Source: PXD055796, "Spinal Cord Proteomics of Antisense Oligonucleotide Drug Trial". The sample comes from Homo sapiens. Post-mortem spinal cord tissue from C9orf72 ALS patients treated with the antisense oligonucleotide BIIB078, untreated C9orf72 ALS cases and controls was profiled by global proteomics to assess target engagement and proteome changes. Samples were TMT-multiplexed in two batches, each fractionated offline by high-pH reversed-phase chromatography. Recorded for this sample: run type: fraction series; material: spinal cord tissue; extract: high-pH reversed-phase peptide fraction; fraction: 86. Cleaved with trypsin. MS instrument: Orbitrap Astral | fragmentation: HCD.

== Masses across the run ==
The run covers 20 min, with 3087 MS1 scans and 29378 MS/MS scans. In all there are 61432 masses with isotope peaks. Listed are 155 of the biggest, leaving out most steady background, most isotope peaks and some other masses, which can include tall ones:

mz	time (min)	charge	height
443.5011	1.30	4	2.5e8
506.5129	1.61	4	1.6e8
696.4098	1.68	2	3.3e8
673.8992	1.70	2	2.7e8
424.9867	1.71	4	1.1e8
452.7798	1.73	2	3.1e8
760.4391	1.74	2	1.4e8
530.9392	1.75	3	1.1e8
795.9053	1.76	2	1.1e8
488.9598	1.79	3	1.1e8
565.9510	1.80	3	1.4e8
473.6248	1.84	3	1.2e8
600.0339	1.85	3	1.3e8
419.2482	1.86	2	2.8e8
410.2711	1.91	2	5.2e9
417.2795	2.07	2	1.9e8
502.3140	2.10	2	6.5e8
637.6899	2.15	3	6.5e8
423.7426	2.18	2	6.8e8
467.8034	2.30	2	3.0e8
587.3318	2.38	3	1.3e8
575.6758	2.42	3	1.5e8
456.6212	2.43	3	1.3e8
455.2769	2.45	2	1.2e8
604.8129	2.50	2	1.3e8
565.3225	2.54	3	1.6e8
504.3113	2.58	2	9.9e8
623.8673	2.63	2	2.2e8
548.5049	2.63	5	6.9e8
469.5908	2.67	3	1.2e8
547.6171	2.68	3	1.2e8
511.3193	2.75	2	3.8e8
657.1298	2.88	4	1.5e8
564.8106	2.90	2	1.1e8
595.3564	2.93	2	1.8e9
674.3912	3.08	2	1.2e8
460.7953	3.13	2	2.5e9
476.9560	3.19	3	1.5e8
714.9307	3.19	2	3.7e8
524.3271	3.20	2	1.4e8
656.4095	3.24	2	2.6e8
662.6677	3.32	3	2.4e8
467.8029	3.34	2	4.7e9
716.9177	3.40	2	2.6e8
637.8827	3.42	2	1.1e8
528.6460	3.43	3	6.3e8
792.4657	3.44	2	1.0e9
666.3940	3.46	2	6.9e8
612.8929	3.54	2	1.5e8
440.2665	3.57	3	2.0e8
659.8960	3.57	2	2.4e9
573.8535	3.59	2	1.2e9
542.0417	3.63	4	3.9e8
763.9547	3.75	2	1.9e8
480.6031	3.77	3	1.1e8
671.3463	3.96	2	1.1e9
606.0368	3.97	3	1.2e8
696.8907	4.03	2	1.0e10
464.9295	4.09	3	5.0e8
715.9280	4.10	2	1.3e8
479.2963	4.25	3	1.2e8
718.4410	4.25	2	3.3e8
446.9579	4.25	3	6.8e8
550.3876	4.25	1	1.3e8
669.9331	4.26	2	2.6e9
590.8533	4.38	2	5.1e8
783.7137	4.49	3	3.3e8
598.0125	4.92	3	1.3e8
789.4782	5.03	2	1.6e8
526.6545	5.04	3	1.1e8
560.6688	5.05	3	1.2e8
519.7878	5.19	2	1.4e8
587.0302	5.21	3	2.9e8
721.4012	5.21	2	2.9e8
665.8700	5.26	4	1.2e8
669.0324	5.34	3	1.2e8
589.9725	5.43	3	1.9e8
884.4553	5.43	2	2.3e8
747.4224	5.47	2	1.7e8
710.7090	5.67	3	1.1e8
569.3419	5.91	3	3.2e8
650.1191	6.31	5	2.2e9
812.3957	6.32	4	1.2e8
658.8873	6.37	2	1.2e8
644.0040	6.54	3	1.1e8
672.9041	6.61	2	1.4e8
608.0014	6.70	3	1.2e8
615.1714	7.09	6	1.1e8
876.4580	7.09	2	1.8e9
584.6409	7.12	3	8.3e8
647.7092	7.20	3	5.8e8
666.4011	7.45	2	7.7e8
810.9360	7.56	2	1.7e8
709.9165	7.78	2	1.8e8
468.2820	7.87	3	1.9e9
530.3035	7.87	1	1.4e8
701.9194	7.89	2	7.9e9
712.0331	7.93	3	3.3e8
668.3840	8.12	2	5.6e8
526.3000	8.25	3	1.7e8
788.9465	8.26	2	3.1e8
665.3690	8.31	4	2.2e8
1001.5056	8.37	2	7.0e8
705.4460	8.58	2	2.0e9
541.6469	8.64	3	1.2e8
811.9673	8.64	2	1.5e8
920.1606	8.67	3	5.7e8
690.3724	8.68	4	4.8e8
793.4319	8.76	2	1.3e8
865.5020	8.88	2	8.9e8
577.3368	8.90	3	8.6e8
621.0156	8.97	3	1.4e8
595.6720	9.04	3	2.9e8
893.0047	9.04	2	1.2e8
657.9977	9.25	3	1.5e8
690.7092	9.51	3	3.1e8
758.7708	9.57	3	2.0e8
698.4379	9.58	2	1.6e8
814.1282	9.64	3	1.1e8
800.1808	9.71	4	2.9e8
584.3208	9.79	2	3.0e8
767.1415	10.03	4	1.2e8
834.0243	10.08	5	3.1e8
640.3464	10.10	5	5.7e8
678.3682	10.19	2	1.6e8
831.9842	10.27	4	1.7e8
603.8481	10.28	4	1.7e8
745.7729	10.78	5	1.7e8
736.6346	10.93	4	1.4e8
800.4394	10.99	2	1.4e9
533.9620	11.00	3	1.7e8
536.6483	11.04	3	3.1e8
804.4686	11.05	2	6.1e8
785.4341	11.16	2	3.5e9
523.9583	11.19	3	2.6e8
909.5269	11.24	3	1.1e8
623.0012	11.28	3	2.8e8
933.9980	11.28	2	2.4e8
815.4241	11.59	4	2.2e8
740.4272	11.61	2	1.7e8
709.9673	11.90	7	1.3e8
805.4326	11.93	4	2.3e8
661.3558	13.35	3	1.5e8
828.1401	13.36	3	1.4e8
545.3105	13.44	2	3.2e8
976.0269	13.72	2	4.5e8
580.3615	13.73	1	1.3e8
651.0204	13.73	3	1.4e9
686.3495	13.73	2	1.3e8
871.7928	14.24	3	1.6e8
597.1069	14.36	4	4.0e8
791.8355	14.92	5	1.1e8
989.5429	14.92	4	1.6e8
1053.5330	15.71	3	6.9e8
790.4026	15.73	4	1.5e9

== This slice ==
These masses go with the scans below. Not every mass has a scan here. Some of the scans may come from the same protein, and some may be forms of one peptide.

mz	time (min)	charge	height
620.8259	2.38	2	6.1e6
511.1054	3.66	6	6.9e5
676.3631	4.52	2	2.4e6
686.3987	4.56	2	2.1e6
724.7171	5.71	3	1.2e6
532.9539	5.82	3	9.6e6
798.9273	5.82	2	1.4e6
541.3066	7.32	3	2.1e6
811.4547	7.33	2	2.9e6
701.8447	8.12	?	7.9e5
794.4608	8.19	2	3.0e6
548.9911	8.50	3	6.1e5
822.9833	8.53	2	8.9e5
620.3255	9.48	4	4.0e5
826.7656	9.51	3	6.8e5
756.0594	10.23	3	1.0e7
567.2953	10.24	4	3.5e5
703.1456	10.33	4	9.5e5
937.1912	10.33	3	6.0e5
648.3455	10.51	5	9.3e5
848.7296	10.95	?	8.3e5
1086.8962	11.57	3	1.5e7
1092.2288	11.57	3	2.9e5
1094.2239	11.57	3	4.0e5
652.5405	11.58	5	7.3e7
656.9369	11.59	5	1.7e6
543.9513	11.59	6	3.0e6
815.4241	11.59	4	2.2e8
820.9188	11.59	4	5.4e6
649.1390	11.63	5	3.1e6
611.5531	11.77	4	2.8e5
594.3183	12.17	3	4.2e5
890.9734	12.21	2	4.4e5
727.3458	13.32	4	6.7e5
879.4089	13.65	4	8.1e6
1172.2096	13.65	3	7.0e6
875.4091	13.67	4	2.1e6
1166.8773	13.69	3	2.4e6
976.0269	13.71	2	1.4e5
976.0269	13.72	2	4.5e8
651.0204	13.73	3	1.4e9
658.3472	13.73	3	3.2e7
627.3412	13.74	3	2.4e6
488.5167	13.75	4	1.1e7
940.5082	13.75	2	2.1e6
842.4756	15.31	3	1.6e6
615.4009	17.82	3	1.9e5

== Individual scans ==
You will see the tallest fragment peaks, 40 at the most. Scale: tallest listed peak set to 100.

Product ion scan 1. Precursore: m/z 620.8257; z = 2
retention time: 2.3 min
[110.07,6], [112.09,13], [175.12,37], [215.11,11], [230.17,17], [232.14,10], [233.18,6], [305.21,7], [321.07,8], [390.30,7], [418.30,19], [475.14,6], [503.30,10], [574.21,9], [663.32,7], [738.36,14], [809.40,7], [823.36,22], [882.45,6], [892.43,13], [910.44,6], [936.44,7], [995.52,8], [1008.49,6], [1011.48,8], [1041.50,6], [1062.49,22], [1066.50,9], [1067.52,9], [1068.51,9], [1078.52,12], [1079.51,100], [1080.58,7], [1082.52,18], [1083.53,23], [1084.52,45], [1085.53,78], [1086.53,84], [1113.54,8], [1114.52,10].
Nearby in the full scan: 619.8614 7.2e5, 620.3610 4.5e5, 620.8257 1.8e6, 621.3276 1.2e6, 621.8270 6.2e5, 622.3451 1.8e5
Peaks accounted for: 175.12 y1+ +R; 232.14 y2+ +G; 503.30 y5+ +ATV; 663.32 y6+ +C[Carbamidomethyl]; 823.36 y7+ +C[Carbamidomethyl]; 418.30 b1+ +[TMTpro]-L; 738.36 b3+ +C[Carbamidomethyl]C[Carbamidomethyl]; 809.40 b4+ +A; 910.44 b5+ +T; 215.11 y2-NH3+; 892.43 b5-H2O+; 390.30 a1+; 882.45 a5+; 112.09 imm. R-NH3; 305.21 intact tag
Best candidate: [TMTpro]-LC[Carbamidomethyl]C[Carbamidomethyl]ATVGR (confidence 99%)
Protein: Fibrillin-1 (FBN1, P35555) (or a close relative)

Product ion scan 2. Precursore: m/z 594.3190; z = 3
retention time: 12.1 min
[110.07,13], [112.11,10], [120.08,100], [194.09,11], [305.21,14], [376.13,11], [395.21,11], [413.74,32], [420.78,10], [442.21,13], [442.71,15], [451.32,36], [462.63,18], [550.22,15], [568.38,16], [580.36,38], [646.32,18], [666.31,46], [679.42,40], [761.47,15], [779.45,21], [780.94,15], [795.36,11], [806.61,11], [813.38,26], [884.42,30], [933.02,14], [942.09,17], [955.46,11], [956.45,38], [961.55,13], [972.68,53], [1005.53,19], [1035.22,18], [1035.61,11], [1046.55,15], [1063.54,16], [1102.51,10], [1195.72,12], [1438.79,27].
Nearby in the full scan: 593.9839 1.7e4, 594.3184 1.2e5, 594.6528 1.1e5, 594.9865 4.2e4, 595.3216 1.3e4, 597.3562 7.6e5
Peaks accounted for: 451.32 y1+ +K[TMTpro]; 580.36 y2+ +E; 679.42 y3+ +V; 666.31 b3+ +[TMTpro]-MDD; 813.38 b4+ +F; 884.42 b5+ +A; 955.46 b6+ +A; 1102.51 b7+ +F; 795.36 b4-H2O+; 120.08 imm. F; 305.21 intact tag
Best candidate: [TMTpro]-MDDFAAFVEK[TMTpro] (confidence 99%)
Protein: Albumin (ALB, P02768)

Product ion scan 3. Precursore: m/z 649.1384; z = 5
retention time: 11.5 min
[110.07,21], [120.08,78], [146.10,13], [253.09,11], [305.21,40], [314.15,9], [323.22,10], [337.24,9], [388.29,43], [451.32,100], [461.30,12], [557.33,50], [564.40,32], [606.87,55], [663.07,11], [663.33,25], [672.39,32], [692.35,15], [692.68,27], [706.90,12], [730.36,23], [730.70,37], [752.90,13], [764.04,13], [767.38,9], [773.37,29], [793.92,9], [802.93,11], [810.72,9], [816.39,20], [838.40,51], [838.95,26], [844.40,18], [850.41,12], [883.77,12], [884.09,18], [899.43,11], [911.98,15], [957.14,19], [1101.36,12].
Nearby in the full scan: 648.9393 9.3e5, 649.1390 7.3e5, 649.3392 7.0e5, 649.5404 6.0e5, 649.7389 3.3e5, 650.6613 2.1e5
Peaks accounted for: nothing assigned
Best candidate: no confident match

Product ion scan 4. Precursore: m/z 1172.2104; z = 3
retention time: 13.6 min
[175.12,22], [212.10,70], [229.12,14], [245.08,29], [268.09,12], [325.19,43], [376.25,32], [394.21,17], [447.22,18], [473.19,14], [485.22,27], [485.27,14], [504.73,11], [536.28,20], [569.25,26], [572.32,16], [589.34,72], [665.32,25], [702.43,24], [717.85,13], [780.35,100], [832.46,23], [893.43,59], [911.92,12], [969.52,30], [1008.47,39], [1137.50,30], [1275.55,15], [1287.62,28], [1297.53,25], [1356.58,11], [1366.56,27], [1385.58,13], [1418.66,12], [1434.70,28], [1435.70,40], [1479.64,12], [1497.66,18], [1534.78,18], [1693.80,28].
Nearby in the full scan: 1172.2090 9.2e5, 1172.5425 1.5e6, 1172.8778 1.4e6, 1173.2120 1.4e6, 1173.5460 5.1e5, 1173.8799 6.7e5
Peaks accounted for: 175.12 y1+ +R; 589.34 y5+; 702.43 y6+ +L; 969.52 y8+ +H[Oxidation]N; 485.27 y8++; 1287.62 y11+ +GTC[Carbamidomethyl]; 1434.70 y12+ +F; 717.85 y12++; 1693.80 y14+ +C[Carbamidomethyl]V; 376.25 b1+ +[TMTpro]-A; 536.28 b2+ +C[Carbamidomethyl]; 665.32 b3+ +E; 780.35 b4+ +D; 893.43 b5+ +I; 1008.47 b6+ +D; 1137.50 b7+ +E; 1297.53 b8+ +C[Carbamidomethyl]; 1497.66 b10+ +SL; 572.32 y5-NH3+; 1366.56 b9-H2O+; 1479.64 b10-H2O+; 212.10 int PN; 229.12 int DI; 245.08 int ED; 325.19 int LPN; 473.19 int EDID; 485.22 int PNIC[Carbamidomethyl]; 1435.70 y12+ 13C
Best candidate: [TMTpro]-AC[Carbamidomethyl]EDIDEC[Carbamidomethyl]SLPNIC[Carbamidomethyl]VFGTC[Carbamidomethyl]H[Oxidation]NLPGLFR (confidence 45%); or [TMTpro]-AC[Carbamidomethyl]EDIDEC[Carbamidomethyl]SLPNIC[Carbamidomethyl]VFGTC[Carbamidomethyl]HNLP[Oxidation]GLFR (confidence 10%); or another sequence or form (confidence 45%)
Protein: Fibrillin-1 (FBN1, P35555), if the peptide is right

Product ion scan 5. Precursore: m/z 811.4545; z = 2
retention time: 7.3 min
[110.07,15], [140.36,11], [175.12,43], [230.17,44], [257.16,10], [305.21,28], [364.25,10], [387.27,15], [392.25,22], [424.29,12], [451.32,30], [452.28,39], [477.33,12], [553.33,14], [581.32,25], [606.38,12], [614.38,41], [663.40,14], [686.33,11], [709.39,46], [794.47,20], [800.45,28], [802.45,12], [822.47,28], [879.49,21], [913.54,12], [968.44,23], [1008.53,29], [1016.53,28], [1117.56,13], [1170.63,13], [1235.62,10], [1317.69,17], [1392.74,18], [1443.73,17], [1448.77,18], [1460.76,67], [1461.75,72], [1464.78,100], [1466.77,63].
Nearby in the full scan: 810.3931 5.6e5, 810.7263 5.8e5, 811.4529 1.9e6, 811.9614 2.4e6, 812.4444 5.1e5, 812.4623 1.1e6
Peaks accounted for: 451.32 y1+ +K[TMTpro]; 614.38 y2+ +Y; 800.45 y4+ +GE; 913.54 y5+ +L; 1170.63 y7+ +EQ; 452.28 b1+ +[TMTpro]-F; 581.32 b2+ +E; 709.39 b3+ +Q; 822.47 b4+ +L; 879.49 b5+ +G; 1008.53 b6+ +E; 424.29 a1+; 553.33 a2+; 794.47 a4+; 802.45 parent-H2O++; 305.21 intact tag
Best candidate: [TMTpro]-FEQLGEYK[TMTpro] (confidence 99%)
Protein: Albumin (ALB, P02768)

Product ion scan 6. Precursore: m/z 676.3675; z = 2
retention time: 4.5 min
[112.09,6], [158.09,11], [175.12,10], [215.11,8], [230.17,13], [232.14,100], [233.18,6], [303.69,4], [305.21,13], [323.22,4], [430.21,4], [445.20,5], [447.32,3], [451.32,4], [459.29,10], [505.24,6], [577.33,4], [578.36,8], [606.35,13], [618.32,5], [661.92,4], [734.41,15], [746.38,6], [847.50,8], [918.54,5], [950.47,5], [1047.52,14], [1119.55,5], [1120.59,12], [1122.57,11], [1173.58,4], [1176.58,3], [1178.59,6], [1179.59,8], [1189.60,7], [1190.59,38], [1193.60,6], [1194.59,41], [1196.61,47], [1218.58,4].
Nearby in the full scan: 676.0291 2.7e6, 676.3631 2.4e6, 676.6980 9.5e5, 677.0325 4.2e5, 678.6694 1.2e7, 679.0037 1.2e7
Peaks accounted for: 175.12 y1+ +R; 232.14 y2+ +G; 618.32 y6+; 746.38 y7+ +Q; 950.47 y9+ +GF; 459.29 b2+ +[TMTpro]-PG; 606.35 b3+ +F; 734.41 b4+ +Q; 847.50 b5+ +L; 918.54 b6+ +A; 1120.59 b8+ +SD; 158.09 y1-NH3+; 215.11 y2-NH3+; 578.36 a3+; 112.09 imm. R-NH3; 305.21 intact tag
Best candidate: [TMTpro]-PGFQLASDGR (confidence 99%)
Protein: Fibrillin-1 (FBN1, P35555)

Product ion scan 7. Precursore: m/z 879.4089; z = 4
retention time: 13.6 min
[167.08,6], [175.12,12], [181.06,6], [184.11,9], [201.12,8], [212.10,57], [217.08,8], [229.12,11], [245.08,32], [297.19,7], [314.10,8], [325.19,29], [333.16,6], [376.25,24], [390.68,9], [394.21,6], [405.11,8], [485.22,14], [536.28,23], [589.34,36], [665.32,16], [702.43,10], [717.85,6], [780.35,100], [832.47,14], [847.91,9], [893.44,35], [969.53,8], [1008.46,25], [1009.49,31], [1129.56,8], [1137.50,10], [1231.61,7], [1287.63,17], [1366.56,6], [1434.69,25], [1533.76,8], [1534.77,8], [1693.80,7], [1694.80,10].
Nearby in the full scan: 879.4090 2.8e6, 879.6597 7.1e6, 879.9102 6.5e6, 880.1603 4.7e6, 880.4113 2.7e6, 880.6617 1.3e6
Peaks accounted for: 175.12 y1+ +R; 832.47 y7+; 969.53 y8+ +H; 1129.56 y9+ +C[Carbamidomethyl]; 1287.63 y11+ +GT; 1434.69 y12+ +F; 717.85 y12++; 1533.76 y13+ +V; 1693.80 y14+ +C[Carbamidomethyl]; 1009.49 y17++ +PNI; 376.25 b1+ +[TMTpro]-A; 536.28 b2+ +C[Carbamidomethyl]; 665.32 b3+ +E; 780.35 b4+ +D; 893.44 b5+ +I; 1008.46 b6+ +D; 1137.50 b7+ +E; 1366.56 b9-H2O+; 184.11 int PN-CO; 201.12 int SL; 212.10 int PN; 217.08 int ED-CO; 229.12 int DI; 245.08 int ED; 325.19 int LPN; 405.11 int C[Carbamidomethyl]ED; 485.22 int PNIC[Carbamidomethyl]; 1534.77 y13+ 13C; 1694.80 y14+ 13C
Best candidate: [TMTpro]-AC[Carbamidomethyl]EDIDEC[Carbamidomethyl]SLPNIC[Carbamidomethyl]VFGTC[Carbamidomethyl]HNLP[Oxidation]GLFR (confidence 30%); or [TMTpro]-AC[Carbamidomethyl]EDIDEC[Carbamidomethyl]SLPNIC[Carbamidomethyl]VFGTC[Carbamidomethyl]H[Oxidation]NLPGLFR (confidence 20%); or another sequence or form (confidence 50%)
Protein: Fibrillin-1 (FBN1, P35555), if the peptide is right

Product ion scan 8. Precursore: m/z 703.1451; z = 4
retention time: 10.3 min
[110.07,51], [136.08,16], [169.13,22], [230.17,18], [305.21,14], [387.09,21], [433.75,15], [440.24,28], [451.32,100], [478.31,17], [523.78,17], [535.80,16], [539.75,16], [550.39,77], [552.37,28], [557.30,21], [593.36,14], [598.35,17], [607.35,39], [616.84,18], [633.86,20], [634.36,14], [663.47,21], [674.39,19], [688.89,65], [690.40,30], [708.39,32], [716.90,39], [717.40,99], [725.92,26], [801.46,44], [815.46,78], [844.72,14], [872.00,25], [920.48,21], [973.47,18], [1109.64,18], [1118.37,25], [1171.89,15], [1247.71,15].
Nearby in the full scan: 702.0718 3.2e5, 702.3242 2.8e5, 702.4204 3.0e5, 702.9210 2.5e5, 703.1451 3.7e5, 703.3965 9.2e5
Peaks accounted for: 451.32 y1+ +K[TMTpro]; 550.39 y2+ +V; 663.47 y3+ +I; 478.31 b3++ +[TMTpro]-AK[TMTpro]F; 607.35 b5++ +EE; 688.89 b6++ +Y; 717.40 b7++ +G; 815.46 b9++ +PV; 872.00 b10++ +I; 598.35 b5-H2O++; 708.39 b7-H2O++; 136.08 imm. Y; 305.21 intact tag
Best candidate: [TMTpro]-AK[TMTpro]FEEYGPVIEC[Carbamidomethyl]DIVK[TMTpro] (confidence 99%)
Protein: RNA-binding protein 4B (RBM4B, Q9BQ04) (or a close relative)

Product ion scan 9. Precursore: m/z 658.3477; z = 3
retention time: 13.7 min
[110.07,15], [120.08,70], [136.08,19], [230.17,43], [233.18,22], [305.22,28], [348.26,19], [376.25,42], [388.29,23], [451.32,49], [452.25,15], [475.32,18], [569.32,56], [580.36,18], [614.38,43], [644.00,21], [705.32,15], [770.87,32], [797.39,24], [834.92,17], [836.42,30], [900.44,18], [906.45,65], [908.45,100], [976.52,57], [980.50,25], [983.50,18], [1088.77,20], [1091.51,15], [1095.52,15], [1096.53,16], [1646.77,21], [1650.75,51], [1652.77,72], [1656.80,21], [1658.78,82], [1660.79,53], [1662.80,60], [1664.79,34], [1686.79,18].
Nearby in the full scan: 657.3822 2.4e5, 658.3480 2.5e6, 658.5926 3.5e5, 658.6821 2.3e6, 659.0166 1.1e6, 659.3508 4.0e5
Peaks accounted for: nothing assigned
Best candidate: no confident match

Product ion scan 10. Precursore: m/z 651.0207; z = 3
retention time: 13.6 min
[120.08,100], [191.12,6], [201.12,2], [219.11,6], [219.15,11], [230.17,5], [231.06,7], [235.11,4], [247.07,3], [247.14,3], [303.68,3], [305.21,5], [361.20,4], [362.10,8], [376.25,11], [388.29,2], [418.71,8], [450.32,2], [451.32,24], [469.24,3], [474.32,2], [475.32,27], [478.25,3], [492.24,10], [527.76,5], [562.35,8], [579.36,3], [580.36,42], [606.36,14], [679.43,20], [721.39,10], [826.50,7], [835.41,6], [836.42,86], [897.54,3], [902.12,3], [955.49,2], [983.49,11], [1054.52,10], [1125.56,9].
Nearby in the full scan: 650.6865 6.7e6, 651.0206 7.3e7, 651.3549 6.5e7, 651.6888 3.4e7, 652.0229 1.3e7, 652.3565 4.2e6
Relative to scan 2, the neutral mass is about 170.11 Da heavier. Recurring here: that scan's y1+, y2+ and y3+. Moved by the same mass: that scan's b3+ to 836.42 (b5+ here), b4+ to 983.49 (b6+ here), b5+ to 1054.52 (b7+ here), b6+ to 1125.56 (b8+ here).
Peaks accounted for: 451.32 y1+ +K[TMTpro]; 580.36 y2+ +E; 679.43 y3+ +V; 826.50 y4+ +F; 897.54 y5+ +A; 376.25 b1+ +[TMTpro]-A; 475.32 b2+ +V; 606.36 b3+ +M; 721.39 b4+ +D; 836.42 b5+ +D; 983.49 b6+ +F; 1054.52 b7+ +A; 1125.56 b8+ +A; 562.35 y2-H2O+; 955.49 a6+; 191.12 int FA-CO; 219.11 int FA; 219.15 int FV-CO; 231.06 int DD; 247.07 int MD; 247.14 int FV; 362.10 int MDD; 120.08 imm. F; 305.21 intact tag
Best candidate: [TMTpro]-AVMDDFAAFVEK[TMTpro] (confidence 99%)
Protein: Albumin (ALB, P02768)

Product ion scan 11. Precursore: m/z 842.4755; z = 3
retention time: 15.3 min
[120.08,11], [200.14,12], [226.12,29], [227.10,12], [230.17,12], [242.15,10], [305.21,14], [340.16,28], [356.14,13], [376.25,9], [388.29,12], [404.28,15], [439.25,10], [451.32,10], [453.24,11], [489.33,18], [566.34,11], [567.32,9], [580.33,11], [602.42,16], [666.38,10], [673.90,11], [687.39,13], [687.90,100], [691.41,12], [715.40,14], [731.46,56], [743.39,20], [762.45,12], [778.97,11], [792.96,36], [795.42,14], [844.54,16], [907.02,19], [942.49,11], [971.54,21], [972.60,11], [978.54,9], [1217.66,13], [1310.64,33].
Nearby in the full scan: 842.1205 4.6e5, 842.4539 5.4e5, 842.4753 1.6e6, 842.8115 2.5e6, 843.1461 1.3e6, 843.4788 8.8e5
Peaks accounted for: 404.28 b1+ +[TMTpro]-V; 666.38 b3+ +FD; 795.42 b4+ +E; 942.49 b5+ +F; 687.90 b6++ +K[TMTpro]; 792.96 b8++ +PL; 907.02 b10++ +VE; 971.54 b11++ +E; 567.32 y5-NH3+; 340.16 int PQN; 356.14 int EEP; 439.25 int PLVE; 453.24 int PQNL; 120.08 imm. F; 305.21 intact tag
Best candidate: [TMTpro]-VFDEFK[TMTpro]PLVEEPQNLI (confidence 99%)
Protein: Albumin (ALB, P02768)

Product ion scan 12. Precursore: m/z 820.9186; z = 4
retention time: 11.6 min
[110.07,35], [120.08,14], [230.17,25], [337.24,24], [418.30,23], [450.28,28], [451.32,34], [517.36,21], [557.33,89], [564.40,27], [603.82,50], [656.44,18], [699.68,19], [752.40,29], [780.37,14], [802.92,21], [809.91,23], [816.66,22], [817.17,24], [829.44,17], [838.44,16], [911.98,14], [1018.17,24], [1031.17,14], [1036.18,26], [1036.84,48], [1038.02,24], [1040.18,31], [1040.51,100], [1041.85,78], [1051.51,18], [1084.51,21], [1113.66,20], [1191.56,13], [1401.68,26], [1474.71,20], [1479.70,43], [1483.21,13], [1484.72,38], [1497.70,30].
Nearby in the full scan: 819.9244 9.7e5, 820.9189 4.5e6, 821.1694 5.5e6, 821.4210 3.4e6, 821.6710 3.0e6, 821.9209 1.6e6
Peaks accounted for: 451.32 y1+ +K[TMTpro]; 564.40 y2+ +L; 603.82 y7++; 1084.51 y15++; 1191.56 y17++ +VD; 418.30 b1+ +[TMTpro]-L; 517.36 b2+ +V; 337.24 b3++ +R; 450.28 b5++ +PE; 1113.66 b7+ +VD; 557.33 b7++; 752.40 b10++ +VMC[Carbamidomethyl]; 802.92 b11++ +T; 838.44 b12++ +A; 911.98 b13++ +F; 1038.02 b15++ +HD; 656.44 b3-NH3+; 829.44 b12-H2O++; 816.66 parent-NH3++++; 110.07 imm. H; 120.08 imm. F
Best candidate: [TMTpro]-LVRPEVDVMC[Carbamidomethyl]TAFHDNEETFLK[TMTpro] + a sodium ion in place of a proton (+21.982 Da) (site open) (confidence 90%)
Protein: Albumin (ALB, P02768)

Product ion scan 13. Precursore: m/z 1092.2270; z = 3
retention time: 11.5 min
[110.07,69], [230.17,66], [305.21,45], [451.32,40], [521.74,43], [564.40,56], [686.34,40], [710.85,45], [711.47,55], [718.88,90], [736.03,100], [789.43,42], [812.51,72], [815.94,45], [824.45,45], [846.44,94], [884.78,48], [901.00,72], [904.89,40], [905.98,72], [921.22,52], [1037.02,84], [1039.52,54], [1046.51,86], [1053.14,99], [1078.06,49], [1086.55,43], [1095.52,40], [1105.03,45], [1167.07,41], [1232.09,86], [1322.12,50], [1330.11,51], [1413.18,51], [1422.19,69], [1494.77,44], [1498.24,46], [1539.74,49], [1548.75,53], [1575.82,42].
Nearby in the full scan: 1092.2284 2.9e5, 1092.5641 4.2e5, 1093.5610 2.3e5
Peaks accounted for: 451.32 y1+ +K[TMTpro]; 564.40 y2+ +L; 711.47 y3+ +F; 812.51 y4+ +T; 718.88 y9++; 846.44 b12++; 1232.09 b18++; 1037.02 b15-H2O++; 1086.55 parent-NH3+++; 110.07 imm. H
Best candidate: [TMTpro]-LVRPEVDVM[Oxidation]C[Carbamidomethyl]TAFHDNEETFLK[TMTpro] (confidence 90%)
Protein: Albumin (ALB, P02768)

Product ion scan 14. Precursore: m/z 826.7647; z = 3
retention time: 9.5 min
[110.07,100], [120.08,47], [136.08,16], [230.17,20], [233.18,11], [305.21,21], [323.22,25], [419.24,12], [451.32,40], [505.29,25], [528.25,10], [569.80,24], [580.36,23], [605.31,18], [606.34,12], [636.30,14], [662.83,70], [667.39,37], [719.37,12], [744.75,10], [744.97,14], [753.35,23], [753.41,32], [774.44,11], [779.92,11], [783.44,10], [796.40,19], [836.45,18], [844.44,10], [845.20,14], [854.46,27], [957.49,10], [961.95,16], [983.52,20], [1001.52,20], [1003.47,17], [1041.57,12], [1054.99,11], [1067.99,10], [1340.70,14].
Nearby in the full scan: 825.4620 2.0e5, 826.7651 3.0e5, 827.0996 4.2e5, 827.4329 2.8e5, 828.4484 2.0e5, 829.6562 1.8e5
Peaks accounted for: 451.32 y1+ +K[TMTpro]; 580.36 y2+ +E; 667.39 y3+ +S; 1041.57 y6+ +C[Carbamidomethyl]TL; 1340.70 y9+ +ADI; 505.29 b2+ +[TMTpro]-AE; 606.34 b3+ +T; 753.41 b4+ +F; 854.46 b5+ +T; 1001.52 b6+ +F; 569.80 b7++ +H; 605.31 b8++ +A; 662.83 b9++ +D; 719.37 b10++ +I; 836.45 b5-H2O+; 983.52 b6-H2O+; 110.07 imm. H; 120.08 imm. F; 305.21 intact tag
Best candidate: [TMTpro]-AETFTFHADIC[Carbamidomethyl]TLSEK[TMTpro] (confidence 99%)
Protein: Albumin (ALB, P02768)

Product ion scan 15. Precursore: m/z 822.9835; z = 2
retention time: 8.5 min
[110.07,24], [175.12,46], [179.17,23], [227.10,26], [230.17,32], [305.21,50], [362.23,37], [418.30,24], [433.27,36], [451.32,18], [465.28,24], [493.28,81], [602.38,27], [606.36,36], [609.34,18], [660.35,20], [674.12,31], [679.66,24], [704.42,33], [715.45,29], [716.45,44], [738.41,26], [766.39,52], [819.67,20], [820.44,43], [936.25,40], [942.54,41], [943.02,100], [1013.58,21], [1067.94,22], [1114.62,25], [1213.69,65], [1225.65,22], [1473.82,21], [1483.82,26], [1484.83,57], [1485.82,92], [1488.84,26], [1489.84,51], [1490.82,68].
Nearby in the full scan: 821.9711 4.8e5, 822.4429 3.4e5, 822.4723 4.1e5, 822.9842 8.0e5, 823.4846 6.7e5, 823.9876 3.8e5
Peaks accounted for: 175.12 y1+ +R; 715.45 y6+; 433.27 b1+ +[TMTpro]-Q; 704.42 b4+ +VTA; 305.21 intact tag
Best candidate: [TMTpro]-QVTAPELNSIIR (confidence 90%)
Protein: TLE family member 5 (TLE5, Q08117)

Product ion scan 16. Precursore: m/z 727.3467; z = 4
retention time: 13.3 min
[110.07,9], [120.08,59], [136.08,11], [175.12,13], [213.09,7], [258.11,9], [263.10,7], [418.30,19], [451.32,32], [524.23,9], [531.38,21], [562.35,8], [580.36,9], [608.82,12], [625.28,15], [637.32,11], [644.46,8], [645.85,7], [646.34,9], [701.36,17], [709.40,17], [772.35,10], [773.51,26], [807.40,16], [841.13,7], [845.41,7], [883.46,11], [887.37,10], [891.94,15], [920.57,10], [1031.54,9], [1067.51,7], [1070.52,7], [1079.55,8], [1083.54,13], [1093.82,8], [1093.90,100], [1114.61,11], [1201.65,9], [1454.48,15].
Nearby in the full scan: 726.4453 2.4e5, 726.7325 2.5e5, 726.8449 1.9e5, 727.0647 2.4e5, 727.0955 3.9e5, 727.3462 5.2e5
Peaks accounted for: 175.12 y1+ +R; 524.23 y4+ +SMM; 625.28 y5+ +T; 772.35 y6+ +F; 887.37 y7+ +D; 418.30 b1+ +[TMTpro]-L; 1079.55 b7+; 608.82 b8++ +H; 637.32 b9++ +G; 701.36 b10++ +Q; 807.40 b12++ +PD; 891.94 b14-NH3++; 110.07 imm. H; 120.08 imm. F
Best candidate: [TMTpro]-LEFAQDAHGQPDVSAFDFTSMMR as its M+2 isotope (confidence 99%)
Protein: [F-actin]-monooxygenase MICAL1 (MICAL1, Q8TDZ2)

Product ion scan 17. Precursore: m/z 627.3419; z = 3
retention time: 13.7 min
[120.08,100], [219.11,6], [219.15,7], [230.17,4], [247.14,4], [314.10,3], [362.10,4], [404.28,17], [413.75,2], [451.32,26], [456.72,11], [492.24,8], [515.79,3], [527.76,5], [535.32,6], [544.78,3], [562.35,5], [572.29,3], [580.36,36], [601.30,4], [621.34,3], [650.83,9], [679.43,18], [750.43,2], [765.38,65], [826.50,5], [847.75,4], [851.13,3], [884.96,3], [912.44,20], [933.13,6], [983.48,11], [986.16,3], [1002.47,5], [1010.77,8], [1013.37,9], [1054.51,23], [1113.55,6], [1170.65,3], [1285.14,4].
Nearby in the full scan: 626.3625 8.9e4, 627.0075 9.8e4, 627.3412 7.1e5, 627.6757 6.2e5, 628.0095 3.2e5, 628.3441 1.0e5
Compared with scan 10, the neutral mass is about 71.04 Da lighter. The two peak together, so the shorter may have broken off the longer in the ion source. Recurring here: that scan's y1+, y2+, y3+ and y4+. Moved by the same mass: that scan's b2+ to 404.28 (b1+ here), b3+ to 535.32 (b2+ here), b5+ to 765.38 (b4+ here), b6+ to 912.44 (b5+ here), b7+ to 983.48 (b6+ here).
Peaks accounted for: 451.32 y1+ +K[TMTpro]; 580.36 y2+ +E; 679.43 y3+ +V; 826.50 y4+ +F; 413.75 y4++; 404.28 b1+ +[TMTpro]-V; 535.32 b2+ +M; 765.38 b4+ +DD; 912.44 b5+ +F; 983.48 b6+ +A; 1054.51 b7+ +A; 562.35 y2-H2O+; 621.34 parent-H2O+++; 219.11 int FA; 219.15 int FV-CO; 247.14 int FV; 362.10 int MDD; 120.08 imm. F
Best candidate: [TMTpro]-VMDDFAAFVEK[TMTpro] (confidence 99%)
Protein: Albumin (ALB, P02768)

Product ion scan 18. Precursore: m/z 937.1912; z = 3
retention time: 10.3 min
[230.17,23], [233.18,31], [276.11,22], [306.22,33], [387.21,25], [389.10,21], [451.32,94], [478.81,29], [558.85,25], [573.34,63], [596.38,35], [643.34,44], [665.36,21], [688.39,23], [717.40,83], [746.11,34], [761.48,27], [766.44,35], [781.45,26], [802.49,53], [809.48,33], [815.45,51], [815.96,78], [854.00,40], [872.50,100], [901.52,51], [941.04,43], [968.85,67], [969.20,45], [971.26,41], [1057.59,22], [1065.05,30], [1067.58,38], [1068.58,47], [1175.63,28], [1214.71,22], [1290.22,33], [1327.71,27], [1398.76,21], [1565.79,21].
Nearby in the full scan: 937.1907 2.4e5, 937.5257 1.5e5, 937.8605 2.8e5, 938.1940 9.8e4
The same neutral mass as scan 8, at another charge and at about the same time. Recurring here: that scan's b7++, b9++ and y1+.
Peaks accounted for: 451.32 y1+ +K[TMTpro]; 1067.58 y6+; 717.40 b7++; 815.45 b9++ +PV; 761.48 y4-NH3+; 1065.05 b13-H2O++; 815.96 b9++ 13C; 1068.58 y6+ 13C
Best candidate: [TMTpro]-AK[TMTpro]FEEYGPVIEC[Carbamidomethyl]DIVK[TMTpro] (confidence 90%)
Protein: RNA-binding protein 4B (RBM4B, Q9BQ04) (or a close relative)

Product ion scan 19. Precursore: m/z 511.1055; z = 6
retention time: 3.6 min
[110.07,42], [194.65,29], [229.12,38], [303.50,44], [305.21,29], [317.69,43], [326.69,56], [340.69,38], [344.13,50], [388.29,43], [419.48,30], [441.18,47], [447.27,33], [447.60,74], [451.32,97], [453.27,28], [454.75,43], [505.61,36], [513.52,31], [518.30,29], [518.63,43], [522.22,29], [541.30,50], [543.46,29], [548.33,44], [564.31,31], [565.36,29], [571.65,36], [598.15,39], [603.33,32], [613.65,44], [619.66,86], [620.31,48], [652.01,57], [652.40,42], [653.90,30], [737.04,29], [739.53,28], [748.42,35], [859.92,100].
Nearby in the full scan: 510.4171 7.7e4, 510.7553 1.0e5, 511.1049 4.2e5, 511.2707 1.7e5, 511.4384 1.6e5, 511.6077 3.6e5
Peaks accounted for: 451.32 y1+ +K[TMTpro]; 565.36 y2+ +N; 652.40 y3+ +S; 603.33 y8++; 340.69 b3++ +[TMTpro]-HTH; 454.75 b5++ +ID; 303.50 b5+++; 447.60 b6+++ +K[TMTpro]; 518.30 b8+++ +PD; 619.66 b11+++ +C[Carbamidomethyl]SG; 652.01 b12+++ +P; 548.33 y2-NH3+; 317.69 y3-H2O++; 229.12 int ID; 344.13 int PMD; 441.18 int PPMD; 110.07 imm. H; 305.21 intact tag; 518.63 b8+++ 13C
Best candidate: [TMTpro]-HTHIDK[TMTpro]PDC[Carbamidomethyl]SGPPMDISNK[TMTpro] (confidence 99%)
Protein: Transmembrane 9 superfamily member 2 (TM9SF2, Q99805)

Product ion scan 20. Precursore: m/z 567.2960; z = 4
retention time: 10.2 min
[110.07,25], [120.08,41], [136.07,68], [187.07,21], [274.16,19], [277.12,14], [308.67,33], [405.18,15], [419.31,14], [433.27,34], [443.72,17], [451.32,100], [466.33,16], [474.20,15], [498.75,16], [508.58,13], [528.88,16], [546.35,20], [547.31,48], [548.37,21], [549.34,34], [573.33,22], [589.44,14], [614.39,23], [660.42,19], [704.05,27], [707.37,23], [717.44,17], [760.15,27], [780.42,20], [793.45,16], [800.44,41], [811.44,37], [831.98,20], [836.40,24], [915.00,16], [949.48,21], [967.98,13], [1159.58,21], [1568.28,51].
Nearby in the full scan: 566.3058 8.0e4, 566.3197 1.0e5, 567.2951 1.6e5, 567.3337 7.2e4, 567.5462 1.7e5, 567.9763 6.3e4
Against scan 5, this peptide measures about 644.26 Da heavier. Shared peaks include scan 5's y1+, y2+ and y4+.
Peaks accounted for: 451.32 y1+ +K[TMTpro]; 614.39 y2+ +Y; 800.44 y4+ +GE; 780.42 y10++; 433.27 b1+ +[TMTpro]-Q; 547.31 b2+ +N; 836.40 b4+ +C[Carbamidomethyl]E; 949.48 b5+ +L; 707.37 y9-NH3++; 187.07 int GE; 277.12 int FE; 405.18 int FEQ; 120.08 imm. F; 136.07 imm. Y
Best candidate: [TMTpro]-QNC[Carbamidomethyl]ELFEQLGEYK[TMTpro] (confidence 99%)
Protein: Albumin (ALB, P02768)

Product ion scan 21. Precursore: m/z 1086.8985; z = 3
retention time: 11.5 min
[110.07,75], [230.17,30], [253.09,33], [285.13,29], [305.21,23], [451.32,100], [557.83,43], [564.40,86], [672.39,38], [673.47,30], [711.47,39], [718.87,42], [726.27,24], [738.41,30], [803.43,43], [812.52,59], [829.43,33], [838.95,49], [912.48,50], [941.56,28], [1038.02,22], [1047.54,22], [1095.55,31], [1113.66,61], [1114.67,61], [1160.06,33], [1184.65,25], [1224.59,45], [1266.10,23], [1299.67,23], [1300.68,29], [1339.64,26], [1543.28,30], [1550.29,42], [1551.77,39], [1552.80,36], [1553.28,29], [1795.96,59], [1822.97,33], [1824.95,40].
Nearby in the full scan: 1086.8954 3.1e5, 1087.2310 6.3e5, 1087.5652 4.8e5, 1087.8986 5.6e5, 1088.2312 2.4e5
Relative to scan 13, this peptide measures about 15.99 Da lighter. Shared peaks include scan 13's y1+, y2+, y3+, y4+ and y9++.
Peaks accounted for: 451.32 y1+ +K[TMTpro]; 564.40 y2+ +L; 711.47 y3+ +F; 812.52 y4+ +T; 941.56 y5+ +E; 1184.65 y7+ +NE; 1299.67 y8+ +D; 718.87 y9++ +H; 673.47 b3+ +[TMTpro]-LVR; 1113.66 b7+; 672.39 b9++ +VM; 1822.97 b13+; 1038.02 b15++ +HD; 829.43 b12-H2O++; 1266.10 b19-NH3++; 1339.64 b20-NH3++; 253.09 int HD; 285.13 int FH; 110.07 imm. H; 305.21 intact tag; 1114.67 b7+ 13C
Best candidate: [TMTpro]-LVRPEVDVMC[Carbamidomethyl]TAFHDNEETFLK[TMTpro] (confidence 99%)
Protein: Albumin (ALB, P02768)

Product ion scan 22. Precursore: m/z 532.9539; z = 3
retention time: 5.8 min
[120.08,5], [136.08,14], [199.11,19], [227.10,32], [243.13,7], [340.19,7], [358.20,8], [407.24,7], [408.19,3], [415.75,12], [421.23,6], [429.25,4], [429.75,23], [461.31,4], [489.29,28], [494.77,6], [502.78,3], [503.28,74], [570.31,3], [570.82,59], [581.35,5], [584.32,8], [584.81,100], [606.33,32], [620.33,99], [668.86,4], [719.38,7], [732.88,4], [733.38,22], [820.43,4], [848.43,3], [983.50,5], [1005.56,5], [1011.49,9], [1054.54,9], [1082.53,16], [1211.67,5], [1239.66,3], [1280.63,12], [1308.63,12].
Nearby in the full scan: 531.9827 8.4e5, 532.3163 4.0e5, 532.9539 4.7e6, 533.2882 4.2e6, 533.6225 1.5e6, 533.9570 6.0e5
Peaks accounted for: 358.20 y3+ +PEL; 461.31 b1+ +[TMTpro]-R; 429.75 b4++ +HPY; 1005.56 b5+ +F; 503.28 b5++; 584.81 b6++ +Y; 1239.66 b7+ +A; 620.33 b7++; 668.86 b8++ +P; 733.38 b9++ +E; 243.13 y2-H2O+; 340.19 y3-H2O+; 581.35 b2-NH3+; 421.23 b4-NH3++; 494.77 b5-NH3++; 1211.67 a7+; 199.11 int PE-CO; 227.10 int PE; 408.19 int PYF; 120.08 imm. F; 136.08 imm. Y
Best candidate: [TMTpro]-RHPYFYAPEL (confidence 99%)
Protein: Albumin (ALB, P02768)

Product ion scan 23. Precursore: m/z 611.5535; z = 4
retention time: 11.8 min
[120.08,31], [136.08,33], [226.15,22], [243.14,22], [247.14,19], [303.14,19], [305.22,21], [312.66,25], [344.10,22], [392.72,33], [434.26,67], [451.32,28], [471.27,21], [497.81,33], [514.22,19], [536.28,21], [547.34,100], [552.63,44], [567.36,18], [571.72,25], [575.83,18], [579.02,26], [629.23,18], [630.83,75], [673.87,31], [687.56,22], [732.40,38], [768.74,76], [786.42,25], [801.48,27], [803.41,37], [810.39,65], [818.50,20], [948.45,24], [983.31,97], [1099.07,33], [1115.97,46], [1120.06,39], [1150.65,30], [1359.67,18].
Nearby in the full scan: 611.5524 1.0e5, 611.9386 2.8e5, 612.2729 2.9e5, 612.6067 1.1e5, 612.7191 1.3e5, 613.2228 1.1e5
Peaks accounted for: 810.39 y7+; 948.45 y17++; 434.26 b1+ +[TMTpro]-E; 547.34 b2+ +I; 1359.67 b10+; 120.08 imm. F
Best candidate: [TMTpro]-EIPGVC[Carbamidomethyl]ENGVC[Carbamidomethyl]INMVGSFR as its M+1 isotope (confidence 30%); or another sequence or form (confidence 70%)
Protein: Fibrillin-1 (FBN1, P35555), if the peptide is right

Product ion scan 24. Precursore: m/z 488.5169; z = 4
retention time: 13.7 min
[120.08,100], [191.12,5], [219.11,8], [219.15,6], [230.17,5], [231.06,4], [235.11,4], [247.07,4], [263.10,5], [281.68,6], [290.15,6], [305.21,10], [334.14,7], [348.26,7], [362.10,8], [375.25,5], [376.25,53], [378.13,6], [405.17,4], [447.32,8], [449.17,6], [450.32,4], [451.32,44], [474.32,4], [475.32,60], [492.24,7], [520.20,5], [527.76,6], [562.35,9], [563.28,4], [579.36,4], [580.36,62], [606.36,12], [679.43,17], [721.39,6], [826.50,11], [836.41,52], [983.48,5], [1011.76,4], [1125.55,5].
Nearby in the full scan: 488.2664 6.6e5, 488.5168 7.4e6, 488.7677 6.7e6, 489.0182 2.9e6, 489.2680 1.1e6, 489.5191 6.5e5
Same neutral mass as scan 10, in a different charge state and at about the same time. Recurring here: that scan's b4+, b5+, b6+, b8+, y1+, y2+, y3+ and y4+.
Peaks accounted for: 451.32 y1+ +K[TMTpro]; 580.36 y2+ +E; 679.43 y3+ +V; 826.50 y4+ +F; 376.25 b1+ +[TMTpro]-A; 475.32 b2+ +V; 606.36 b3+ +M; 721.39 b4+ +D; 836.41 b5+ +D; 983.48 b6+ +F; 1125.55 b8+ +AA; 562.35 y2-H2O+; 281.68 y2-H2O++; 348.26 a1+; 447.32 a2+; 191.12 int FA-CO; 219.11 int FA; 231.06 int DD; 235.11 int DF-CO; 247.07 int MD; 263.10 int DF; 290.15 int FAA; 334.14 int DFA; 362.10 int MDD; 378.13 int DDF; 405.17 int DFAA; 449.17 int DDFA; 120.08 imm. F; 305.21 intact tag
Best candidate: [TMTpro]-AVMDDFAAFVEK[TMTpro] (confidence 99%)
Protein: Albumin (ALB, P02768)

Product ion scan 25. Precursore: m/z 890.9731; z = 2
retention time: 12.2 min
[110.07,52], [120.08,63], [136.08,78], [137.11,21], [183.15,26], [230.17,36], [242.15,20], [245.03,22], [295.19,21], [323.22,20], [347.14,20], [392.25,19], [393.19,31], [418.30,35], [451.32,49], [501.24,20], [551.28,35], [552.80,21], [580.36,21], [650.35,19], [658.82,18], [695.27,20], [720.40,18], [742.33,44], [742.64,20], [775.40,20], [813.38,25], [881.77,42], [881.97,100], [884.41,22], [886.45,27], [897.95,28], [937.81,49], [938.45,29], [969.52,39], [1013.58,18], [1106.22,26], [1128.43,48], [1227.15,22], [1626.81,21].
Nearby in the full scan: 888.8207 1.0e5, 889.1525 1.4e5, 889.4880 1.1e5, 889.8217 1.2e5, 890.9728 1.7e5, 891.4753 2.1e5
The same neutral mass as scan 2, in a different charge state and at about the same time. Recurring here: scan 2's b4+, b5+, y1+ and y2+.
Peaks accounted for: 451.32 y1+ +K[TMTpro]; 580.36 y2+ +E; 551.28 b2+ +[TMTpro]-MD; 813.38 b4+ +DF; 884.41 b5+ +A; 881.97 parent-H2O++; 120.08 imm. F
Best candidate: [TMTpro]-MDDFAAFVEK[TMTpro] (confidence 70%); or another sequence or form (confidence 30%)
Protein: Albumin (ALB, P02768), if the peptide is right

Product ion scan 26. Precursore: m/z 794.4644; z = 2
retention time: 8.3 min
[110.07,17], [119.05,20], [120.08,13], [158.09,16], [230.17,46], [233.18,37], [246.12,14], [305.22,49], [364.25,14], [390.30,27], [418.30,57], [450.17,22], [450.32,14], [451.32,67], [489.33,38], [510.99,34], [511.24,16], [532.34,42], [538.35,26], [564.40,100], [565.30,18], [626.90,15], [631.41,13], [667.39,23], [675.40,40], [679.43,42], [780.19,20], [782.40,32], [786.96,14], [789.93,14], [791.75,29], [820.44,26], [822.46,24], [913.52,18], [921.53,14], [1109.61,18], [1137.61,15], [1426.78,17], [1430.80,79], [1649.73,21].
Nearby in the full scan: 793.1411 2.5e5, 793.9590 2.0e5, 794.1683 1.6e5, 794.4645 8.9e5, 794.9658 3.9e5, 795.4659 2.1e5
Peaks accounted for: 451.32 y1+ +K[TMTpro]; 538.35 y2+ +S; 667.39 y3+ +E; 913.52 y5+ +FV; 418.30 b1+ +[TMTpro]-L; 489.33 b2+ +A; 675.40 b4+ +AD; 822.46 b5+ +F; 921.53 b6+ +V; 1137.61 b8+ +ES; 390.30 a1+; 1109.61 a8+; 120.08 imm. F
Best candidate: [TMTpro]-LAADFVESK[TMTpro] (confidence 99%)
Protein: Albumin (ALB, P02768)

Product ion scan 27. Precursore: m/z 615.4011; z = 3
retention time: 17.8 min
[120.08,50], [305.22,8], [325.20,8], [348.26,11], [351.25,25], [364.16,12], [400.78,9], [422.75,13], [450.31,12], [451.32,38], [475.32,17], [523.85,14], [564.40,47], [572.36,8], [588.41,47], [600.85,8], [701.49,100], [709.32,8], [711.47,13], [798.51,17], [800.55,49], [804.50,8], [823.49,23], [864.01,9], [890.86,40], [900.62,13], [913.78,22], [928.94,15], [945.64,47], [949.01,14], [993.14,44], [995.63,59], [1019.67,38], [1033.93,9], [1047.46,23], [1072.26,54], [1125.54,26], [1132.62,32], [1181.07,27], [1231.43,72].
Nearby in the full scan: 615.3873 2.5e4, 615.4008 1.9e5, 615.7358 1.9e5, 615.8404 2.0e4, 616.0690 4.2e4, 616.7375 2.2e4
Peaks accounted for: 451.32 y1+ +K[TMTpro]; 564.40 y2+ +I; 711.47 y3+ +F; 798.51 y4+ +S; 572.36 y7++ +VVF; 475.32 b2+ +[TMTpro]-LG; 588.41 b3+ +I; 701.49 b4+ +L; 800.55 b5+ +V; 120.08 imm. F; 305.22 intact tag
Best candidate: [TMTpro]-LGILVVFSFIK[TMTpro] (confidence 99%)
Protein: Protein TEX261 (TEX261, Q6UWH6)

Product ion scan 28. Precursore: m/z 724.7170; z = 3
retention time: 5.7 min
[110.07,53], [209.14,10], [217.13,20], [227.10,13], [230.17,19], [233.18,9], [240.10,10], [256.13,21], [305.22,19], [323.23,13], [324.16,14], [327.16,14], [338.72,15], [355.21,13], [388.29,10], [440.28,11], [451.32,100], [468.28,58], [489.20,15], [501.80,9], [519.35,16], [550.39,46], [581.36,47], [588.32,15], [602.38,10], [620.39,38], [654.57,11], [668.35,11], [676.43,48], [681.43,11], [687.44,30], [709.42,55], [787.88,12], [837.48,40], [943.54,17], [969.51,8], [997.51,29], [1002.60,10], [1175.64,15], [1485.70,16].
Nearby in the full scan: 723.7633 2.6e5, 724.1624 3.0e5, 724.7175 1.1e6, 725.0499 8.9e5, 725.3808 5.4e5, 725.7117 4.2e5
Peaks accounted for: 451.32 y1+ +K[TMTpro]; 550.39 y2+ +V; 687.44 y3+ +H; 1175.64 y7+; 588.32 y7++; 668.35 y8++ +C[Carbamidomethyl]; 468.28 b1+ +[TMTpro]-Y; 581.36 b2+ +L; 709.42 b3+ +Q; 837.48 b4+ +Q; 997.51 b5+ +C[Carbamidomethyl]; 1485.70 b9+; 787.88 y10-NH3++; 440.28 a1+; 681.43 a3+; 969.51 a5+; 489.20 int PFED; 110.07 imm. H; 305.22 intact tag
Best candidate: [TMTpro]-YLQQC[Carbamidomethyl]PFEDHVK[TMTpro] (confidence 99%)
Protein: Albumin (ALB, P02768)

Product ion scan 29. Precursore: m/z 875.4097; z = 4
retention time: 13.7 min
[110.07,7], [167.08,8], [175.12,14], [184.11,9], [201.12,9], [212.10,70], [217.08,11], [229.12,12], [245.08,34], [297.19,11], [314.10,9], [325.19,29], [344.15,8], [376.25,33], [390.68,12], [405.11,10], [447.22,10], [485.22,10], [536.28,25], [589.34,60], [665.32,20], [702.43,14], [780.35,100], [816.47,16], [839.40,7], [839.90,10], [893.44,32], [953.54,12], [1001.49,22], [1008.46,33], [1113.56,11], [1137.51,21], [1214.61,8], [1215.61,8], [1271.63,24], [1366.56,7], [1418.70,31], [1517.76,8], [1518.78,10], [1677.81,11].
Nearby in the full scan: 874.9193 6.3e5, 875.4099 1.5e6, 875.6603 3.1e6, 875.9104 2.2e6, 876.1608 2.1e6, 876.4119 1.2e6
Peaks accounted for: 175.12 y1+ +R; 589.34 y5+; 702.43 y6+ +L; 816.47 y7+ +N; 953.54 y8+ +H; 1113.56 y9+ +C[Carbamidomethyl]; 1214.61 y10+ +T; 1271.63 y11+ +G; 1418.70 y12+ +F; 1517.76 y13+ +V; 1677.81 y14+ +C[Carbamidomethyl]; 839.40 y14++; 1001.49 y17++ +PNI; 376.25 b1+ +[TMTpro]-A; 536.28 b2+ +C[Carbamidomethyl]; 665.32 b3+ +E; 780.35 b4+ +D; 893.44 b5+ +I; 1008.46 b6+ +D; 1137.51 b7+ +E; 1366.56 b9-H2O+; 184.11 int PN-CO; 201.12 int SL; 212.10 int PN; 217.08 int ED-CO; 229.12 int DI; 245.08 int ED; 325.19 int LPN; 344.15 int DID; 405.11 int C[Carbamidomethyl]ED; 485.22 int PNIC[Carbamidomethyl]; 110.07 imm. H; 839.90 y14++ 13C; 1215.61 y10+ 13C
Best candidate: [TMTpro]-AC[Carbamidomethyl]EDIDEC[Carbamidomethyl]SLPNIC[Carbamidomethyl]VFGTC[Carbamidomethyl]HNLPGLFR (confidence 99%)
Protein: Fibrillin-1 (FBN1, P35555)

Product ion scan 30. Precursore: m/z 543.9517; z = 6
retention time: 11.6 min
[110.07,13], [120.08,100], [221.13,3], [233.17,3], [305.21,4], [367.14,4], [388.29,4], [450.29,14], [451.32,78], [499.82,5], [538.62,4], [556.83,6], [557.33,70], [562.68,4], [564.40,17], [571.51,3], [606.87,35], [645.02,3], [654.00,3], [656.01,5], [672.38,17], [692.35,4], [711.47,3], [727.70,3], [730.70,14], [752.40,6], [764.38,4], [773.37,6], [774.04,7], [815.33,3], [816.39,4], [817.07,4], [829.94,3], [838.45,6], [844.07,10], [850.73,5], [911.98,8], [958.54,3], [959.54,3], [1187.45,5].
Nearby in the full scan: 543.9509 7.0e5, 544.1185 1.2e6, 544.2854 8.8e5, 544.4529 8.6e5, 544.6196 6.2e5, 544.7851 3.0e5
Same neutral mass as scan 21, in a different charge state and at about the same time. The peaks in common include scan 21's b9++, y1+, y2+ and y3+.
Peaks accounted for: 451.32 y1+ +K[TMTpro]; 564.40 y2+ +L; 711.47 y3+ +F; 450.29 b5++; 499.82 b6++ +V; 557.33 b7++ +D; 606.87 b8++ +V; 672.38 b9++ +M; 752.40 b10++ +C[Carbamidomethyl]; 838.45 b12++ +TA; 911.98 b13++ +F; 654.00 b14+++ +H; 692.35 b15+++ +D; 773.37 b17+++ +NE; 816.39 b18+++ +E; 829.94 b12-NH3++; 367.14 int HDN; 110.07 imm. H; 120.08 imm. F; 305.21 intact tag
Best candidate: [TMTpro]-LVRPEVDVMC[Carbamidomethyl]TAFHDNEETFLK[TMTpro] (confidence 99%)
Protein: Albumin (ALB, P02768)

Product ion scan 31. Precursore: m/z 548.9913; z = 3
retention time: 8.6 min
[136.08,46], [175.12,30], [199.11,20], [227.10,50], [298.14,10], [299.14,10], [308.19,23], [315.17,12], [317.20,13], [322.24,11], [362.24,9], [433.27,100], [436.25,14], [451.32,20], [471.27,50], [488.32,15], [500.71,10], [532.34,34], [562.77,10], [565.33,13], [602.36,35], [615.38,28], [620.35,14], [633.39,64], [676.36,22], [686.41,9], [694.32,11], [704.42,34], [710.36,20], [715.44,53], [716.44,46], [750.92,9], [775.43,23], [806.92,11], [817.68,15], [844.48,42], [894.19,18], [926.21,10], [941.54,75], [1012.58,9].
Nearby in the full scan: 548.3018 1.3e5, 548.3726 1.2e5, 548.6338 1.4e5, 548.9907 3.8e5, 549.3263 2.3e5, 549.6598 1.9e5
Same neutral mass as scan 15, in a different charge state and at about the same time. Shared peaks include that scan's b1+, b4+, y1+ and y6+.
Peaks accounted for: 175.12 y1+ +R; 488.32 y4+ +SII; 602.36 y5+ +N; 715.44 y6+ +L; 844.48 y7+ +E; 941.54 y8+ +P; 471.27 y8++; 1012.58 y9+ +A; 433.27 b1+ +[TMTpro]-Q; 532.34 b2+ +V; 633.39 b3+ +T; 704.42 b4+ +A; 615.38 b3-H2O+; 686.41 b4-H2O+; 199.11 int PE-CO; 227.10 int PE; 315.17 int LNS
Best candidate: [TMTpro]-QVTAPELNSIIR (confidence 99%)
Protein: TLE family member 5 (TLE5, Q08117)

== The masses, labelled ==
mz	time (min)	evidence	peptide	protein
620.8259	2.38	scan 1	[TMTpro]-LC[Carbamidomethyl]C[Carbamidomethyl]ATVGR	FBN1 (or a close relative)
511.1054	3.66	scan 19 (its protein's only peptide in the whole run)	[TMTpro]-HTHIDK[TMTpro]PDC[Carbamidomethyl]SGPPMDISNK[TMTpro]	TM9SF2 (rests on one peptide)
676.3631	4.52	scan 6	[TMTpro]-PGFQLASDGR	FBN1
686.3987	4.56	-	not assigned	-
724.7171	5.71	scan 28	[TMTpro]-YLQQC[Carbamidomethyl]PFEDHVK[TMTpro]	ALB
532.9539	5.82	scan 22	[TMTpro]-RHPYFYAPEL	ALB
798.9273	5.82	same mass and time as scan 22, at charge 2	[TMTpro]-RHPYFYAPEL	ALB
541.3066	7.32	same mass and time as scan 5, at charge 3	[TMTpro]-FEQLGEYK[TMTpro]	ALB
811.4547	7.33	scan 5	[TMTpro]-FEQLGEYK[TMTpro]	ALB
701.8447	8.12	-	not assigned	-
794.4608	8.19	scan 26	[TMTpro]-LAADFVESK[TMTpro]	ALB
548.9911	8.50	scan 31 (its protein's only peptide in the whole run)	[TMTpro]-QVTAPELNSIIR	TLE5 (rests on one peptide)
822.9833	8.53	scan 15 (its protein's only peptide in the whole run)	[TMTpro]-QVTAPELNSIIR	TLE5 (rests on one peptide)
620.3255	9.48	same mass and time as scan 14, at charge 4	[TMTpro]-AETFTFHADIC[Carbamidomethyl]TLSEK[TMTpro]	ALB
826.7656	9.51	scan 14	[TMTpro]-AETFTFHADIC[Carbamidomethyl]TLSEK[TMTpro]	ALB
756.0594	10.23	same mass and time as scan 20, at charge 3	[TMTpro]-QNC[Carbamidomethyl]ELFEQLGEYK[TMTpro]	ALB
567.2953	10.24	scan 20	[TMTpro]-QNC[Carbamidomethyl]ELFEQLGEYK[TMTpro]	ALB
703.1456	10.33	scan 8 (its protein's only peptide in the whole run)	[TMTpro]-AK[TMTpro]FEEYGPVIEC[Carbamidomethyl]DIVK[TMTpro]	RBM4B (or a close relative) (rests on one peptide)
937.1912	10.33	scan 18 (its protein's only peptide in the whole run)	[TMTpro]-AK[TMTpro]FEEYGPVIEC[Carbamidomethyl]DIVK[TMTpro]	RBM4B (or a close relative) (rests on one peptide)
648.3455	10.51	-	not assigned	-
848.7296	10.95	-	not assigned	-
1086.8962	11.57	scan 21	[TMTpro]-LVRPEVDVMC[Carbamidomethyl]TAFHDNEETFLK[TMTpro]	ALB
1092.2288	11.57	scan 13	[TMTpro]-LVRPEVDVM[Oxidation]C[Carbamidomethyl]TAFHDNEETFLK[TMTpro]	ALB
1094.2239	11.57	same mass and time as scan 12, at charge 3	[TMTpro]-LVRPEVDVMC[Carbamidomethyl]TAFHDNEETFLK[TMTpro] + a sodium ion in place of a proton (+21.982 Da) (site open)	ALB
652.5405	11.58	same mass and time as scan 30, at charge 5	[TMTpro]-LVRPEVDVMC[Carbamidomethyl]TAFHDNEETFLK[TMTpro]	ALB
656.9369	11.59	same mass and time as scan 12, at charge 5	[TMTpro]-LVRPEVDVMC[Carbamidomethyl]TAFHDNEETFLK[TMTpro] with a sodium ion in place of a proton (+21.982 Da) (unlocalised)	ALB
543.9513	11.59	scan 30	[TMTpro]-LVRPEVDVMC[Carbamidomethyl]TAFHDNEETFLK[TMTpro]	ALB
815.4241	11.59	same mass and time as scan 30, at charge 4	[TMTpro]-LVRPEVDVMC[Carbamidomethyl]TAFHDNEETFLK[TMTpro]	ALB
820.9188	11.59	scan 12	[TMTpro]-LVRPEVDVMC[Carbamidomethyl]TAFHDNEETFLK[TMTpro] with a sodium ion in place of a proton (+21.982 Da); the site is not settled	ALB
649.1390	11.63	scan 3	not assigned	-
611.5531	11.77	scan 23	[TMTpro]-EIPGVC[Carbamidomethyl]ENGVC[Carbamidomethyl]INMVGSFR as its M+1 isotope (only a guess)	FBN1, if the peptide is right
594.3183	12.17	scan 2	[TMTpro]-MDDFAAFVEK[TMTpro]	ALB
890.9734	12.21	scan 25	[TMTpro]-MDDFAAFVEK[TMTpro] (uncertain)	ALB, if the peptide is right
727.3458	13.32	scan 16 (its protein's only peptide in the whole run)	[TMTpro]-LEFAQDAHGQPDVSAFDFTSMMR as its M+2 isotope	MICAL1 (rests on one peptide)
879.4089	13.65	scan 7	[TMTpro]-AC[Carbamidomethyl]EDIDEC[Carbamidomethyl]SLPNIC[Carbamidomethyl]VFGTC[Carbamidomethyl]HNLP[Oxidation]GLFR (only a guess)	FBN1, if the peptide is right
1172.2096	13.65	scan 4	[TMTpro]-AC[Carbamidomethyl]EDIDEC[Carbamidomethyl]SLPNIC[Carbamidomethyl]VFGTC[Carbamidomethyl]H[Oxidation]NLPGLFR (only a guess)	FBN1, if the peptide is right
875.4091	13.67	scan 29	[TMTpro]-AC[Carbamidomethyl]EDIDEC[Carbamidomethyl]SLPNIC[Carbamidomethyl]VFGTC[Carbamidomethyl]HNLPGLFR	FBN1
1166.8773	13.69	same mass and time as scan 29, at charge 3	[TMTpro]-AC[Carbamidomethyl]EDIDEC[Carbamidomethyl]SLPNIC[Carbamidomethyl]VFGTC[Carbamidomethyl]HNLPGLFR	FBN1
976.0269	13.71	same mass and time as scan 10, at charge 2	[TMTpro]-AVMDDFAAFVEK[TMTpro]	ALB
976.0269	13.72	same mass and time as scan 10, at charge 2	[TMTpro]-AVMDDFAAFVEK[TMTpro]	ALB
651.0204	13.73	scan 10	[TMTpro]-AVMDDFAAFVEK[TMTpro]	ALB
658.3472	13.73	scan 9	not assigned	-
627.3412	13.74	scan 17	[TMTpro]-VMDDFAAFVEK[TMTpro]	ALB
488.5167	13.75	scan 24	[TMTpro]-AVMDDFAAFVEK[TMTpro]	ALB
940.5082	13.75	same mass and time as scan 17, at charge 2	[TMTpro]-VMDDFAAFVEK[TMTpro]	ALB
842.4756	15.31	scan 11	[TMTpro]-VFDEFK[TMTpro]PLVEEPQNLI	ALB
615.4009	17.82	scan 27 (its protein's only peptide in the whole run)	[TMTpro]-LGILVVFSFIK[TMTpro]	TEX261 (rests on one peptide)

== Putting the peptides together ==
- Scans 1, 6 and 29: 3 peptides of Fibrillin-1 (FBN1, P35555). These scans cover residues 208-215, 600-609 and 1443-1469 of its 2871 residues. 1 of the peptides could also come from a close relative. Scans 4, 7 and 23 may belong here too.
- Scans 2, 5, 10, 11, 12, 13, 14, 17, 20, 21, 22, 24, 26, 28 and 30: 11 peptides of Albumin (ALB, P02768). These scans cover residues 54-65, 139-160, 169-178, 329-337, 397-412, 414-426, 528-543 and 570-581 of its 609 residues. Scan 25 may belong here too.